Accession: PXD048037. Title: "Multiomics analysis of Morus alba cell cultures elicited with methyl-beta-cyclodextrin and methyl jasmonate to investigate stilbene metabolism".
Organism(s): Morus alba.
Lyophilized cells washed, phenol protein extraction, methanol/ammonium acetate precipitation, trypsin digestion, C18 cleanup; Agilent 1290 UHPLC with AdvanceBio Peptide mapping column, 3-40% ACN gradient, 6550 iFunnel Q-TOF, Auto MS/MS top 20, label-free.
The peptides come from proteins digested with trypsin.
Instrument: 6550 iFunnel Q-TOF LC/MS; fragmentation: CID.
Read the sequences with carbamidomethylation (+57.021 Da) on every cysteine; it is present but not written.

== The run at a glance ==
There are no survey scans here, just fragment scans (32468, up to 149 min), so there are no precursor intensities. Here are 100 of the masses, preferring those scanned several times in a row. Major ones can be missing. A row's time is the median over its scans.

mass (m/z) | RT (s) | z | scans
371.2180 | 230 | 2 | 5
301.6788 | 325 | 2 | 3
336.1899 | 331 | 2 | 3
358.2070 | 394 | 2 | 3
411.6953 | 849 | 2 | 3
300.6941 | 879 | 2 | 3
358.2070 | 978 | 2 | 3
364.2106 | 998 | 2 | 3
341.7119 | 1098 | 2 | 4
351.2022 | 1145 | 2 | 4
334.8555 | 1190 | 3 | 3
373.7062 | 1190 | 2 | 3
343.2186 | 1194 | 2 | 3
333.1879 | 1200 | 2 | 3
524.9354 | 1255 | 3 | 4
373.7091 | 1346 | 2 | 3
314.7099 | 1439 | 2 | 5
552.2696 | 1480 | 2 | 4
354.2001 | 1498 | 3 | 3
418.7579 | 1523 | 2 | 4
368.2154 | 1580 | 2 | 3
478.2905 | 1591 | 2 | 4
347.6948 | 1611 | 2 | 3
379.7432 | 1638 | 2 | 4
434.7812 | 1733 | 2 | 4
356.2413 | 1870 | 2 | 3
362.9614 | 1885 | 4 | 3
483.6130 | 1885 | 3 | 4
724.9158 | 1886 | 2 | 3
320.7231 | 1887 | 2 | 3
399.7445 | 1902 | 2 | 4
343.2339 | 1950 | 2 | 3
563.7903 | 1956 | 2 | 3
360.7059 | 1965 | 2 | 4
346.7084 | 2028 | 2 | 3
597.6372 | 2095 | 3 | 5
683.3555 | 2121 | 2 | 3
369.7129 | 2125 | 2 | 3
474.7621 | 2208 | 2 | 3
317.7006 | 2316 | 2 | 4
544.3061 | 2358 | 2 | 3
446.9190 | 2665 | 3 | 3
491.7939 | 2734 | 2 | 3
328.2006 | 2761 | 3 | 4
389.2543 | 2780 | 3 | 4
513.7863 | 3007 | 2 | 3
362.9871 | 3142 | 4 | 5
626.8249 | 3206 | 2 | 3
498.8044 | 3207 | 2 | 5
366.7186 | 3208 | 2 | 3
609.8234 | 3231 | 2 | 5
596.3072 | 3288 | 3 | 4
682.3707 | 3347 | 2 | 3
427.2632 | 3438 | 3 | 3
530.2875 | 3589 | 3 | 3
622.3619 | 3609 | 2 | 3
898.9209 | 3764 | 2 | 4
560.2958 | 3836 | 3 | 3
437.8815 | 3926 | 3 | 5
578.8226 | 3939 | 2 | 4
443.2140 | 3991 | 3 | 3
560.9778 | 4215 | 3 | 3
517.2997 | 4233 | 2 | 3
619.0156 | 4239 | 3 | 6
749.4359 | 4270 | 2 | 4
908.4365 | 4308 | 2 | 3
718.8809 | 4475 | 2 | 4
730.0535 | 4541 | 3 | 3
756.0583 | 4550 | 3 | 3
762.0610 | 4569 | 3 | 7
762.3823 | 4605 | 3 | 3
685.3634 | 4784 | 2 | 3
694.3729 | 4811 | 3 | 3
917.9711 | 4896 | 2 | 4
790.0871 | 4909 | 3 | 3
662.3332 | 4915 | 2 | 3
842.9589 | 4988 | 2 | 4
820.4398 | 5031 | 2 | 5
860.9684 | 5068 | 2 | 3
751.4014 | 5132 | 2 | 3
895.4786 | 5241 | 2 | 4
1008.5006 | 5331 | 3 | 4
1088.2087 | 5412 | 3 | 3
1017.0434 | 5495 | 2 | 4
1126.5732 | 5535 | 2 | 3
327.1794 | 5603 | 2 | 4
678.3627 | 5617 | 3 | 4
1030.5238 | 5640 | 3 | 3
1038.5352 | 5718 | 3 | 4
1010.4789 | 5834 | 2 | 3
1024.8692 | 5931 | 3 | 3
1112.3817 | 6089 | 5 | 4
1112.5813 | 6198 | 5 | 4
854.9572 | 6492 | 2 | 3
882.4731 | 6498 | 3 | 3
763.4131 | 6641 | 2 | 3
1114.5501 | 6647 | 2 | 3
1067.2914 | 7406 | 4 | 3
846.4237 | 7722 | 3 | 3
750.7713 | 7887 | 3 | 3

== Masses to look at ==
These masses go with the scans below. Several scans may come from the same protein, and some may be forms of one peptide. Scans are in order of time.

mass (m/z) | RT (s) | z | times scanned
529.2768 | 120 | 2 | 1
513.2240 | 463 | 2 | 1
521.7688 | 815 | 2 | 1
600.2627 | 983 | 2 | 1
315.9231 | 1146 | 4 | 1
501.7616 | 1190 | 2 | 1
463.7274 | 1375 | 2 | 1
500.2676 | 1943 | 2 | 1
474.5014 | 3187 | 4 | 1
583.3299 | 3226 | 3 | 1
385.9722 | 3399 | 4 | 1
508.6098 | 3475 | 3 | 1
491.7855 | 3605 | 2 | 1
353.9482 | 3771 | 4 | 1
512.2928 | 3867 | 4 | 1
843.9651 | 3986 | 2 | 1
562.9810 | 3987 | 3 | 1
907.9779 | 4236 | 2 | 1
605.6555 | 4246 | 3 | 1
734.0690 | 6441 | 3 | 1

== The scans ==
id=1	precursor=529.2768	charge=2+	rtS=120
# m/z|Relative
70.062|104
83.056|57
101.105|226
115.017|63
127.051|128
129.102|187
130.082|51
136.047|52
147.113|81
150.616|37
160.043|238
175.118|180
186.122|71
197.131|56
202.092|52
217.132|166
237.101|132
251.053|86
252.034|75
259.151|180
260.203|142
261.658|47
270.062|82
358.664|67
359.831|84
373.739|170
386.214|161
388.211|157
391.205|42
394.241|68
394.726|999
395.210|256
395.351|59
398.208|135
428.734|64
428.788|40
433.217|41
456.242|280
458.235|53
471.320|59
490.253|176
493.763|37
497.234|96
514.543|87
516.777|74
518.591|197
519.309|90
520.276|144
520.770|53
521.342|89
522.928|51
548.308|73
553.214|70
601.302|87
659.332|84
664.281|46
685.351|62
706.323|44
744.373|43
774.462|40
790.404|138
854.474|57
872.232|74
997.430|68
Top hit: FPQHVHHR
Est. probability: 0.90
Lower-ranked matches: none found
What each peak is: y1 (175.118), y4 (548.308), y5 (685.351), b7-18^2 (433.217), a2 (217.132), precursor-18^2 (520.276), precursor-17^2 (520.770), immonium P (70.062)

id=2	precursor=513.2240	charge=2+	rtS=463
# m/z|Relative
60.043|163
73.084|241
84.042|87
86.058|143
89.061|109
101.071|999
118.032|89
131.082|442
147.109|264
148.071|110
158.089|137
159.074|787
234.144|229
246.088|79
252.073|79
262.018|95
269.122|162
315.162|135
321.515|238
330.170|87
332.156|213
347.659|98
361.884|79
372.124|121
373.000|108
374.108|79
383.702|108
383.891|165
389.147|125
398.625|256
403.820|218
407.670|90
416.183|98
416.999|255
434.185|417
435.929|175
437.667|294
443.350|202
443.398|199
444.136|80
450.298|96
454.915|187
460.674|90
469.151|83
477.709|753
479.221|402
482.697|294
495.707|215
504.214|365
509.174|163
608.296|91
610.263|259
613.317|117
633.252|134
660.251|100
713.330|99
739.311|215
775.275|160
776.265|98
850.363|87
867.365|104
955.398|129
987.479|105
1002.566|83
Top hit: ASQEMMNSK
Est. probability: 0.99
Lower-ranked matches: none found
What each peak is: y1 (147.109), y2 (234.144), y4 (479.221), y5 (610.263), y6 (739.311), y7 (867.365), y7^2 (434.185), y8^2 (477.709), b2 (159.074), b4 (416.183), y3-18 (330.170), b3-18 (269.122), b6-18 (660.251), b7-17 (775.275), a2 (131.082), precursor-18^2 (504.214), internal QEM (389.147), immonium S (60.043), immonium Q (101.071)

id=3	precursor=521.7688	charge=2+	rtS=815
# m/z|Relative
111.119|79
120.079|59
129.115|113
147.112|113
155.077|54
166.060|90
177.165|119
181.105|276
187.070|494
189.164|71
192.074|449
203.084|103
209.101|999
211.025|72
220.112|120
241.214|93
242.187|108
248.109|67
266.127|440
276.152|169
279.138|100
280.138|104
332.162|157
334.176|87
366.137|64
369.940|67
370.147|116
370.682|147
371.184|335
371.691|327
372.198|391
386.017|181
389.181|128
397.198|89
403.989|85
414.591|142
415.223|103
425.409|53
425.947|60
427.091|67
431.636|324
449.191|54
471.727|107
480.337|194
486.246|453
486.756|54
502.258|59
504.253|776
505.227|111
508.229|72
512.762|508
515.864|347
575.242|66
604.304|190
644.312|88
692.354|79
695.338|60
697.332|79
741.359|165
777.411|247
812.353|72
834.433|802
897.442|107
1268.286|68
Top hit: AHGPYIAGEK
Est. probability: 0.95
Lower-ranked matches: none found
What each peak is: y1 (147.112), y2 (276.152), y7 (777.411), y8 (834.433), y9^2 (486.246), b2 (209.101), b3 (266.127), y6-17^2 (332.162), b3-18 (248.109), b5-18 (508.229), b7-18 (692.354), a2 (181.105), precursor-18^2 (512.762), internal PYIAG (502.258)

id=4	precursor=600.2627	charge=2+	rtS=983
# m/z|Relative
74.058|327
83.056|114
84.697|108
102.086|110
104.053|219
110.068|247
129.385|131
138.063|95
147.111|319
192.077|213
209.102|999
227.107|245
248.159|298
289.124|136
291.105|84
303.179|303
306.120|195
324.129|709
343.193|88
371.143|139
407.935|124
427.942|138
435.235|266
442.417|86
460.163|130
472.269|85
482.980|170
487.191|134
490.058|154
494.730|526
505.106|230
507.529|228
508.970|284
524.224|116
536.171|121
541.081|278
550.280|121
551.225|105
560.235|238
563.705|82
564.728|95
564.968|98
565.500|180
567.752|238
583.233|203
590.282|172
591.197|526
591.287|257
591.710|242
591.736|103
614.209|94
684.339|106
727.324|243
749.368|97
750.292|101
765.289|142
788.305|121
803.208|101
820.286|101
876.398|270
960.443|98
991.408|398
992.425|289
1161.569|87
Top hit: AHDYYNGMTK
Est. probability: 0.99
Lower-ranked matches: none found
What each peak is: y1 (147.111), y2 (248.159), y7 (876.398), y8 (991.408), b2 (209.102), b3 (324.129), b4 (487.191), b3-18 (306.120), precursor-17^2 (591.736), immonium M (104.053)

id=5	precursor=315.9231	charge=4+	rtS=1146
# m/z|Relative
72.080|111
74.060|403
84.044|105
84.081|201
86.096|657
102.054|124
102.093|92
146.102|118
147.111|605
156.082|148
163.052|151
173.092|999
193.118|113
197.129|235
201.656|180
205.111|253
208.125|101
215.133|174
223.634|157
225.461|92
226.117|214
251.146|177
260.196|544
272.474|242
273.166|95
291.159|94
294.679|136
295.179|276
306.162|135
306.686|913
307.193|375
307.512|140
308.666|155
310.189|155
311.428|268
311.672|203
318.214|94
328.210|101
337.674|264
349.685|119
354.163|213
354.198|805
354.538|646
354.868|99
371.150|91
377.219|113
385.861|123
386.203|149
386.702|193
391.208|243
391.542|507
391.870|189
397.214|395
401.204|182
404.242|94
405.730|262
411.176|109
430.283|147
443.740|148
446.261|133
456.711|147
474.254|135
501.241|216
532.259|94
Top hit: AELHQVHADIK
Est. probability: 0.98
Lower-ranked matches: none found
What each peak is: y1 (147.111), y1^2 (74.060), y2 (260.196), y4 (446.261), y4^2 (223.634), y7^2 (405.730), y8^2 (474.254), y9^3 (354.198), y10^3 (397.214), b4^2 (226.117), b7^3 (272.474), b9^2 (501.241), a2 (173.092), precursor-17^4 (311.672), immonium V (72.080), immonium E-18 (84.044), immonium K-17 (84.081), immonium L/I (86.096), immonium E (102.054)

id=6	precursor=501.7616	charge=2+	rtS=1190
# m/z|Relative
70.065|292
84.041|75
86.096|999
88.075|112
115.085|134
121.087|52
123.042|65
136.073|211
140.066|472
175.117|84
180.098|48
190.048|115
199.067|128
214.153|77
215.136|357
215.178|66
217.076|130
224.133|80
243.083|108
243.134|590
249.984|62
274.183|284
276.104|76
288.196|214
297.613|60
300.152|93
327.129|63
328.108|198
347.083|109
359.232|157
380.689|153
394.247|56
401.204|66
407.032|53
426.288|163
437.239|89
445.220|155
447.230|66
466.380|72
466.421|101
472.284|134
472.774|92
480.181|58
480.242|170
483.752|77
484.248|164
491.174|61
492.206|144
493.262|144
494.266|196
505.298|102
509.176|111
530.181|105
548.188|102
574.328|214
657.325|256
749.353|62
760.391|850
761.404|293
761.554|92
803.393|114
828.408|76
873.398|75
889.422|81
Top hit: LEGETNALR
Est. probability: 0.90
Lower-ranked matches: none found
What each peak is: y1 (175.117), y2 (288.196), y3 (359.232), y5 (574.328), y7 (760.391), y8 (889.422), y8^2 (445.220), b2 (243.134), b3 (300.152), b8 (828.408), a2 (215.136), immonium L/I (86.096)

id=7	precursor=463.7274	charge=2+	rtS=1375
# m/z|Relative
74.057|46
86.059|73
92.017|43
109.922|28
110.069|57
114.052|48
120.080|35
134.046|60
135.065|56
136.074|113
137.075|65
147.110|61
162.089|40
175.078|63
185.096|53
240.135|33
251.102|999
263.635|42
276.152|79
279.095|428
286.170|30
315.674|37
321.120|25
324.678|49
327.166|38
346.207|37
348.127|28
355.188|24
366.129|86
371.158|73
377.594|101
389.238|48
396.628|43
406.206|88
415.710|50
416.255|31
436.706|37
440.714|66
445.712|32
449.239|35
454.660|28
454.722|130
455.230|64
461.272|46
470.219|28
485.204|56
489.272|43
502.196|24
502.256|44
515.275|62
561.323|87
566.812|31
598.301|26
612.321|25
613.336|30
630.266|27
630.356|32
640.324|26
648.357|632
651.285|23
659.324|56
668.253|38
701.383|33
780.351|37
Top hit: DYSTALEK
Est. probability: 0.90
Lower-ranked matches: none found
What each peak is: y1 (147.110), y2 (276.152), y3 (389.238), y5 (561.323), y6 (648.357), y6^2 (324.678), y7^2 (406.206), b2 (279.095), b3 (366.129), b6 (651.285), b7 (780.351), y6-18 (630.356), y6-18^2 (315.674), a2 (251.102), precursor-18^2 (454.722), immonium Y (136.074)

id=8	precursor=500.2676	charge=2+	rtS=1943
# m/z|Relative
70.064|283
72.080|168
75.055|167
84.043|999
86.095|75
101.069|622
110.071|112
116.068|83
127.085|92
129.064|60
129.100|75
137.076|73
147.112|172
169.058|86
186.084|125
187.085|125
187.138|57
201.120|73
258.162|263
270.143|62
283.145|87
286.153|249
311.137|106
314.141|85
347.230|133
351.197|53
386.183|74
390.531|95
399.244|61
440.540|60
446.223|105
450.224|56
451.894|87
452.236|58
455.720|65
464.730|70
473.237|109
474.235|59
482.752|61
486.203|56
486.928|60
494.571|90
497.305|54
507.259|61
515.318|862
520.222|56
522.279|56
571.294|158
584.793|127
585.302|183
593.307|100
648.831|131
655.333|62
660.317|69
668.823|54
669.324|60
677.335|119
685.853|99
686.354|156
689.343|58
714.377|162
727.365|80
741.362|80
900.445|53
Top hit: VWIQPGDGK
Est. probability: 0.98
Lower-ranked matches: none found
What each peak is: y1 (147.112), y5 (473.237), y7 (714.377), y8 (900.445), b2 (286.153), b3 (399.244), a2 (258.162), immonium P (70.064), immonium V (72.080), immonium Q-17 (84.043), immonium L/I (86.095), immonium Q (101.069)

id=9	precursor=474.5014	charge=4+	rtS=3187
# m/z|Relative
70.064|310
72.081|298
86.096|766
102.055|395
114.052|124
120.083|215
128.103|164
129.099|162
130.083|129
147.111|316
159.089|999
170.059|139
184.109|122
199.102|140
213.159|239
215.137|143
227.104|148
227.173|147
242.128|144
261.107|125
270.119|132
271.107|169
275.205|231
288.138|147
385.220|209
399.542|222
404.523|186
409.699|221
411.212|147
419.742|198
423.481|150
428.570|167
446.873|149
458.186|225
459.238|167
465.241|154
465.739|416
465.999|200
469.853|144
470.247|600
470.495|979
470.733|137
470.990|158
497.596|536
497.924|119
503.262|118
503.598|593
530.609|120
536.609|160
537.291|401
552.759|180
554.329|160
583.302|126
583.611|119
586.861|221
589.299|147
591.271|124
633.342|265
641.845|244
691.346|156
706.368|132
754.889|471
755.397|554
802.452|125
Top hit: unknown

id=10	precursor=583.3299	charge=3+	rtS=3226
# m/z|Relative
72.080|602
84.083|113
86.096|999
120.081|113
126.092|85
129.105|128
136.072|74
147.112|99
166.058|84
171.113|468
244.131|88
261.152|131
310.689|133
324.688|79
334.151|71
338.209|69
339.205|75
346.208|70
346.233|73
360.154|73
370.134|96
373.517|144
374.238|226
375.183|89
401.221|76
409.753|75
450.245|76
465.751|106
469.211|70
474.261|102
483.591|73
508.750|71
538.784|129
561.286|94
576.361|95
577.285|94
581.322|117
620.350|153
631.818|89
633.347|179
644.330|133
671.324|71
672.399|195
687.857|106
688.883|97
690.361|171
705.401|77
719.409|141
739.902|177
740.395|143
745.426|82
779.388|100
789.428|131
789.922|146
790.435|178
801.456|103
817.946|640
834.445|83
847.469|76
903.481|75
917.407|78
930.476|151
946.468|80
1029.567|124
Top hit: LGVVNHVVEEGQLLNK
Est. probability: 0.99
Lower-ranked matches: none found
What each peak is: y1 (147.112), y2 (261.152), y3 (374.238), y6 (672.399), y7 (801.456), y7^2 (401.221), y8 (930.476), y8^2 (465.751), y9 (1029.567), y11^2 (633.347), y12^2 (690.361), y13^2 (739.902), y14^2 (789.428), y15^2 (817.946), b2 (171.113), b6 (620.350), b7 (719.409), b8^2 (409.753), b9^2 (474.261), b10^2 (538.784), b13^2 (687.857), y2-17 (244.131), internal VVNH (450.245), immonium V (72.080), immonium L/I (86.096)

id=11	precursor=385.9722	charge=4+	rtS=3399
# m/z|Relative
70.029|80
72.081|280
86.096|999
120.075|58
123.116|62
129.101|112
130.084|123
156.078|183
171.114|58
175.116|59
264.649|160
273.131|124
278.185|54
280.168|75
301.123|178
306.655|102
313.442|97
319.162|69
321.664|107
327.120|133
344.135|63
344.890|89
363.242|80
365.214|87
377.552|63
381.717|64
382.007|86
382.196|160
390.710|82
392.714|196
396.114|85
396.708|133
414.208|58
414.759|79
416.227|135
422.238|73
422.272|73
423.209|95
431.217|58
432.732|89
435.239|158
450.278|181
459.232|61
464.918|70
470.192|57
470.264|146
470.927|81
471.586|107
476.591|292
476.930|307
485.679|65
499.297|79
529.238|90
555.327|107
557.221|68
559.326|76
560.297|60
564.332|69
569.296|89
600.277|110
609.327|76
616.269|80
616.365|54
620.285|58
Top hit: LYHLDAVLGHFKK
Est. probability: 0.99
Lower-ranked matches: none found
What each peak is: y3 (422.272), y4 (559.326), y4^2 (280.168), y5 (616.365), y6^2 (365.214), y7^2 (414.759), y8^2 (450.278), y10^2 (564.332), y11^3 (422.238), y12^3 (476.591), b3 (414.208), b5^2 (321.664), b10^2 (560.297), y1-18 (129.101), y1-17 (130.084), y10-18^2 (555.327), precursor-17^4 (381.717), internal YHLD (529.238), immonium V (72.081), immonium L/I (86.096), y12^3 isotope (476.930)

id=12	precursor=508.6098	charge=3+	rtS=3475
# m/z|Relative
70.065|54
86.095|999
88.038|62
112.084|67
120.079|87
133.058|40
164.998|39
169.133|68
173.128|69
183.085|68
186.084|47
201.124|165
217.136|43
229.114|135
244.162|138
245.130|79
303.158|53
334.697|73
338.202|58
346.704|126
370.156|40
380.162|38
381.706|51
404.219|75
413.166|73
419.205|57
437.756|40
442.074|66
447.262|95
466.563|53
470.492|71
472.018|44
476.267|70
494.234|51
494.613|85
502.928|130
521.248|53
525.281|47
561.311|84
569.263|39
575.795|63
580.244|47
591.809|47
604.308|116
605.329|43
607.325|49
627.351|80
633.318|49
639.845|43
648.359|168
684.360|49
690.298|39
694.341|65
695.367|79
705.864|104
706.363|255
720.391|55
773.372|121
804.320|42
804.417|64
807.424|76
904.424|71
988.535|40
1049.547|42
Top hit: LDLGHALSLEK[+43.0058]ER
Est. probability: 0.90
Lower-ranked matches: none found
What each peak is: y4 (604.308), y6 (804.417), y8 (988.535), y10^2 (591.809), y11^2 (648.359), y12^2 (705.864), b2 (229.114), b6 (607.325), b7 (720.391), b8 (807.424), b8^2 (404.219), b10 (1049.547), b10^2 (525.281), y11-17^2 (639.845), a2 (201.124), precursor-17^3 (502.928), immonium L/I (86.095), immonium D (88.038)

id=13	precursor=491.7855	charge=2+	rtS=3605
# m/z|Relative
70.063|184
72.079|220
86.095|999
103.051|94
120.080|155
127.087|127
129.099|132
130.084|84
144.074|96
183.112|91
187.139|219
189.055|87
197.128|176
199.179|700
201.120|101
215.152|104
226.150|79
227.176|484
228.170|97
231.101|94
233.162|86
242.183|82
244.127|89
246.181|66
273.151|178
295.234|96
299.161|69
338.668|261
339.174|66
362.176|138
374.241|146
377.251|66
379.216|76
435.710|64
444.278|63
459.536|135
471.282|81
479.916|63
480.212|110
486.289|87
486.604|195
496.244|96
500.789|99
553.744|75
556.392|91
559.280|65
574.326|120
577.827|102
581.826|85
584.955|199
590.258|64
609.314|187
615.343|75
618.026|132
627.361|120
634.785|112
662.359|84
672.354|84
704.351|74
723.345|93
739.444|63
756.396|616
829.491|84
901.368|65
Top hit: LIFLYEGK
Est. probability: 0.85
Lower-ranked matches: another sequence or form (0.15)
What each peak is: y4 (496.244), y5 (609.314), y6 (756.396), b2 (227.176), b3 (374.241), a2 (199.179), immonium L/I (86.095), immonium F (120.080)

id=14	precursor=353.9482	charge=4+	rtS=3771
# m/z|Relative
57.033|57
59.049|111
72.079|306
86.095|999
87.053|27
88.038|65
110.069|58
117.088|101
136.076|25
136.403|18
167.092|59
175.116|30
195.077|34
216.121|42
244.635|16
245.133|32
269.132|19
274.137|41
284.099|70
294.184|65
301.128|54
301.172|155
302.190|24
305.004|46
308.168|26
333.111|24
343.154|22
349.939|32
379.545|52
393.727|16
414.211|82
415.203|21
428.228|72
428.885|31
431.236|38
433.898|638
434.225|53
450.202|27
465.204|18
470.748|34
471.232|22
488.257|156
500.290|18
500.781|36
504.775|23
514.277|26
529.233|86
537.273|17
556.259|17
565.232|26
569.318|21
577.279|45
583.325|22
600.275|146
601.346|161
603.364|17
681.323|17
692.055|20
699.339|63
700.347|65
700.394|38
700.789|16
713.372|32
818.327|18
Relative to scan 11, this peptide measures about 128.10 Da lighter. The peaks in common include that scan's b3. Moved by the same mass, divided by the ion's charge: that scan's y3 to 294.184 (y2 here), y4 to 431.236 (y3 here), y4^2 to 216.121 (y3^2 here), y5 to 488.257 (y4 here), y6^2 to 301.172 (y5^2 here).
Top hit: LYHLDAVLGHFK
Est. probability: 0.99
Lower-ranked matches: none found
What each peak is: y2 (294.184), y3 (431.236), y3^2 (216.121), y4 (488.257), y4^2 (244.635), y5 (601.346), y5^2 (301.172), y9^2 (500.290), y10^3 (379.545), y11^3 (433.898), b3 (414.211), b6 (713.372), y4-17 (471.232), internal YH (301.128), internal LGH (308.168), immonium V (72.079), immonium L/I (86.095), immonium D (88.038), immonium H (110.069), immonium Y (136.076)

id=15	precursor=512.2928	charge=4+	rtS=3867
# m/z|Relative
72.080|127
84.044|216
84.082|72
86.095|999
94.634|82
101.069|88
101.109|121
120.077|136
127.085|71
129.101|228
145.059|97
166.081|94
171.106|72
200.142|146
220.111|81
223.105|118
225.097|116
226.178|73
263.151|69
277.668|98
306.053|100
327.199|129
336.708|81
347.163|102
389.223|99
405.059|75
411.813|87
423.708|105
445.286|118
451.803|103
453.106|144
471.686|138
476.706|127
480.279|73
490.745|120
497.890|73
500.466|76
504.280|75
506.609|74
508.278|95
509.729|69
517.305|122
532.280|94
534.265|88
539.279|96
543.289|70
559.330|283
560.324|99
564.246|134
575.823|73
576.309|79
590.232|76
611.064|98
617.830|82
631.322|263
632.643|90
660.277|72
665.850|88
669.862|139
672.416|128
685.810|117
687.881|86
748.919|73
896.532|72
Top hit: LGVVNHVVEEGQLLNK[+43.0058]VR
Est. probability: 0.40
Lower-ranked matches: another sequence or form (0.60)
What each peak is: y3 (445.286), y4 (559.330), y5 (672.416), y5^2 (336.708), b12^2 (631.322), b13^2 (687.881), y7-17 (896.532), immonium V (72.080), immonium E-18 (84.044), immonium L/I (86.095), immonium Q (101.069)

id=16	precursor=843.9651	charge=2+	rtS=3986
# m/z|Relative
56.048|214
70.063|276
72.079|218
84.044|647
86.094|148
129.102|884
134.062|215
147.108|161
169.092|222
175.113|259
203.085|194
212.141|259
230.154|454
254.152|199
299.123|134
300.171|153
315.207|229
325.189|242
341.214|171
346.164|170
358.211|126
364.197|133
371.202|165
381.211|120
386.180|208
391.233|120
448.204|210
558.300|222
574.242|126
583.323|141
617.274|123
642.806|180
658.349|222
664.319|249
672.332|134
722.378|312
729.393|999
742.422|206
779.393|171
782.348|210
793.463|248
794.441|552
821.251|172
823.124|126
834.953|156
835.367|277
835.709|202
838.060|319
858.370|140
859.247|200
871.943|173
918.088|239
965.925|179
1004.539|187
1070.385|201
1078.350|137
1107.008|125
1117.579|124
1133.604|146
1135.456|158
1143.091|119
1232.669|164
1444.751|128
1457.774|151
Top hit: TKPAGVEYVIAGWAPK
Est. probability: 0.99
Lower-ranked matches: none found
What each peak is: y3 (315.207), y5 (558.300), y7 (742.422), y9 (1004.539), y10 (1133.604), y11 (1232.669), y14 (1457.774), y14^2 (729.393), b2 (230.154), b14^2 (722.378), y1-18 (129.102), b2-18 (212.141), b4-17 (381.211), precursor-18^2 (834.953), internal PAGV (325.189), internal AGWA (386.180), immonium P (70.063), immonium V (72.079), immonium E-18 (84.044), immonium L/I (86.094)

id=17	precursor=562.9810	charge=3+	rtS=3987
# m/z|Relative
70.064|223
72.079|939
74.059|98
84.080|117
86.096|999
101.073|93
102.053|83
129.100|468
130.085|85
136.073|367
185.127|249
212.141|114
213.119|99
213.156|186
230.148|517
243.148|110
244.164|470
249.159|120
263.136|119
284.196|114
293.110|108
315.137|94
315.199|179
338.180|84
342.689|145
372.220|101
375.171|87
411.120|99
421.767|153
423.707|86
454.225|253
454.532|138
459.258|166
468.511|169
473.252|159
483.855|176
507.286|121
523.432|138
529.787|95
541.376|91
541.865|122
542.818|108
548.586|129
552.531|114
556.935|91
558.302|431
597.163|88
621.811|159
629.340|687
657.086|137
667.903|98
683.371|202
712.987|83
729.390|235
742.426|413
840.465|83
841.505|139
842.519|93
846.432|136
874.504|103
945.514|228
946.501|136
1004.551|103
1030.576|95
The same neutral mass as scan 16, in a different charge state and at about the same time. Shared peaks include that scan's b2, y3, y5, y7, y9 and y14^2.
Top hit: TKPAGVEYVIAGWAPK
Est. probability: 0.99
Lower-ranked matches: none found
What each peak is: y1^2 (74.059), y2 (244.164), y3 (315.199), y5 (558.302), y6 (629.340), y7 (742.426), y8 (841.505), y9 (1004.551), y14^2 (729.390), b2 (230.148), b7 (683.371), b8 (846.432), b9 (945.514), b9^2 (473.252), b10^2 (529.787), y1-18 (129.100), y1-17 (130.085), b2-18 (212.141), internal IA (185.127), internal YV (263.136), internal VIA (284.196), internal EY (293.110), internal PAGVE (454.225), immonium P (70.064), immonium V (72.079), immonium K-17 (84.080), immonium L/I (86.096), immonium E (102.053), immonium Y (136.073)

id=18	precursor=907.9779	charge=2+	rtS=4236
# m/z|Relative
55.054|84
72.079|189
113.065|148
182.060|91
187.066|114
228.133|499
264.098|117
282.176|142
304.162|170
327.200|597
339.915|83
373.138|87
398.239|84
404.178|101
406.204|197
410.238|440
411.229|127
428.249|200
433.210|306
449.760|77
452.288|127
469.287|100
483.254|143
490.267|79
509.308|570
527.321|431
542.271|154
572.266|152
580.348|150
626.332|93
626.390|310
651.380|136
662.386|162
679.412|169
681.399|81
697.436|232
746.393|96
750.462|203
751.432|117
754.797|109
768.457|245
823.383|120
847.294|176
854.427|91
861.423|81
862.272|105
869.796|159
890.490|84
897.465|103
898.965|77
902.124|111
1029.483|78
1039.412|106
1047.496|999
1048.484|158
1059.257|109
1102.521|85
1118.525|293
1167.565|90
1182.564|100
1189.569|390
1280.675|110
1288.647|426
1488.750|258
Top hit: NLVTVVAAGEDLTVEER
Est. probability: 0.99
Lower-ranked matches: none found
What each peak is: y2 (304.162), y3 (433.210), y6 (746.393), y7 (861.423), y9 (1047.496), y10 (1118.525), y11 (1189.569), y12 (1288.647), y14 (1488.750), b2 (228.133), b3 (327.200), b4 (428.249), b5 (527.321), b6 (626.390), b7 (697.436), b8 (768.457), y9-18 (1029.483), b4-18 (410.238), b4-17 (411.229), b5-18 (509.308), b7-18 (679.412), b8-18 (750.462), b8-17 (751.432), precursor-18^2 (898.965), internal AGED (373.138), immonium V (72.079)

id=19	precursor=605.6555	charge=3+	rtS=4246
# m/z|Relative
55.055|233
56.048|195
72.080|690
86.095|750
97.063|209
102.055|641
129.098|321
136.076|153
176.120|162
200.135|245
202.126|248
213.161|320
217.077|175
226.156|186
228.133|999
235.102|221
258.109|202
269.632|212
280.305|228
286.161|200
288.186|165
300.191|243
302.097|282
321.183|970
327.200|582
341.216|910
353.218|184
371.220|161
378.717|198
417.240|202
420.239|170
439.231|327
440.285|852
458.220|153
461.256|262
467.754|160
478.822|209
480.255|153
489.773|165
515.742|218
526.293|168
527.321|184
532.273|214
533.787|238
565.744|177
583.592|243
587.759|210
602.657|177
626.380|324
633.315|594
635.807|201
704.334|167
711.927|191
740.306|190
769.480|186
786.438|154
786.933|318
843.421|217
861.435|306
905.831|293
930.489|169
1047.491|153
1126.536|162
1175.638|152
Same neutral mass as scan 18, at another charge and at about the same time. Recurring here: that scan's b2, b3, b5, b6, y7 and y9.
Top hit: NLVTVVAAGEDLTVEER
Est. probability: 0.99
Lower-ranked matches: none found
What each peak is: y4 (532.273), y5 (633.315), y7 (861.435), y9 (1047.491), b2 (228.133), b3 (327.200), b5 (527.321), b6 (626.380), y7-18 (843.421), y9-17^2 (515.742), y12-18^2 (635.807), a2 (200.135), internal AGE (258.109), internal VTV (300.191), internal GED (302.097), internal VVAA (341.216), immonium V (72.080), immonium L/I (86.095), immonium E (102.055)

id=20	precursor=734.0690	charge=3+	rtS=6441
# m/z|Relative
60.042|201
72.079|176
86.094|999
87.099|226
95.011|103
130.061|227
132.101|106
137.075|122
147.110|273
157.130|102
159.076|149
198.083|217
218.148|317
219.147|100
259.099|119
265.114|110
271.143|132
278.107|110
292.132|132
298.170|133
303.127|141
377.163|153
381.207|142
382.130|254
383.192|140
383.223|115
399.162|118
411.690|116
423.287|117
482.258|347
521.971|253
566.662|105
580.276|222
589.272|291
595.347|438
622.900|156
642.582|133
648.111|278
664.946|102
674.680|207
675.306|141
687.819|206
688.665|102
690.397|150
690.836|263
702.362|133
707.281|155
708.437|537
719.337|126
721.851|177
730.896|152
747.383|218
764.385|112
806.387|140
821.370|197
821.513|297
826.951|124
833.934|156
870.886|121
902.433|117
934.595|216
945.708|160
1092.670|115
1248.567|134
Top hit: GSASNLQYVTSSALLLLTYAK
Est. probability: 0.99
Lower-ranked matches: none found
What each peak is: y1 (147.110), y2 (218.148), y3 (381.207), y4 (482.258), y5 (595.347), y5^2 (298.170), y6 (708.437), y7 (821.513), y8 (934.595), y10 (1092.670), y13^2 (690.397), b4 (303.127), b8 (821.370), y15-18^2 (826.951), b3-18 (198.083), b5-18 (399.162), b9-18 (902.433), b13-18 (1248.567), immonium V (72.079), immonium L/I (86.094), immonium L/I isotope (87.099)

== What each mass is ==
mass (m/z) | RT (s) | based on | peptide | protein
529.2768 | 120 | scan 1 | FPQHVHHR | Endoglucanase (W9RC29)
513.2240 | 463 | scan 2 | ASQEMMNSK | Peroxisomal membrane protein PEX14 (W9RQB1)
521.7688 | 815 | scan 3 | AHGPYIAGEK | Glutathione S-transferase (W9RCX8)
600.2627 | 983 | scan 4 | AHDYYNGMTK | 3-hydroxybutyryl-CoA dehydratase (W9SEF1)
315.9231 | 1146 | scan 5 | AELHQVHADIK | Protein FLX-like 1 (W9R1J6)
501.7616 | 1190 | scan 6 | LEGETNALR | Peroxisomal membrane protein PEX14 (W9RQB1)
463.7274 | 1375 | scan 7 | DYSTALEK | Endoglucanase (W9RC29)
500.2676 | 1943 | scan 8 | VWIQPGDGK | 30S ribosomal protein S9 (W9QBL3)
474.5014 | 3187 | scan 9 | unlabelled | -
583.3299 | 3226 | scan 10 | LGVVNHVVEEGQLLNK | 3-hydroxybutyryl-CoA dehydratase (W9SEF1)
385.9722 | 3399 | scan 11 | LYHLDAVLGHFKK | Glutathione S-transferase (W9RCX8)
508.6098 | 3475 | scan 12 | LDLGHALSLEK[+43.0058]ER | 3-hydroxybutyryl-CoA dehydratase (W9SEF1)
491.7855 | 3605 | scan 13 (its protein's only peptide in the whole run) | LIFLYEGK | Protein TRIGALACTOSYLDIACYLGLYCEROL 3 (W9S6W4) (rests on one peptide)
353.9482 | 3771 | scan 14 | LYHLDAVLGHFK | Glutathione S-transferase (W9RCX8)
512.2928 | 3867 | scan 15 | LGVVNHVVEEGQLLNK[+43.0058]VR (only a guess) | 3-hydroxybutyryl-CoA dehydratase (W9SEF1), if the peptide is right
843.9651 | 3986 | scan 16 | TKPAGVEYVIAGWAPK | Glutathione S-transferase (W9RCX8)
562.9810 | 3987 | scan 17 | TKPAGVEYVIAGWAPK | Glutathione S-transferase (W9RCX8)
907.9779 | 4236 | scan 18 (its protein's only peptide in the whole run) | NLVTVVAAGEDLTVEER | 14-3-3-like protein F (W9QVN7) (rests on one peptide)
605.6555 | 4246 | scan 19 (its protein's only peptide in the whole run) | NLVTVVAAGEDLTVEER | 14-3-3-like protein F (W9QVN7) (rests on one peptide)
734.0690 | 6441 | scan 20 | GSASNLQYVTSSALLLLTYAK | Endoglucanase (W9RC29)

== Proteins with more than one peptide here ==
- Scans 1, 7 and 20: 3 peptides of Endoglucanase (L484_015352, W9RC29, Morus notabilis). These scans cover residues 32-39, 339-359 and 409-416 of its 495 residues.
- Scans 2 and 6: 2 peptides of Peroxisomal membrane protein PEX14 (L484_015016, W9RQB1, Morus notabilis). These scans cover residues 234-242 and 279-287 of its 541 residues.
- Scans 3, 11, 14, 16 and 17: 4 peptides of Glutathione S-transferase (L484_025426, W9RCX8, Morus notabilis). These scans cover residues 136-145, 157-169 and 195-210 of its 242 residues.
- Scans 4, 10 and 12: 3 peptides of 3-hydroxybutyryl-CoA dehydratase (L484_009258, W9SEF1, Morus notabilis). These scans cover residues 177-192 and 221-243 of its 265 residues. Scan 15 may belong here too.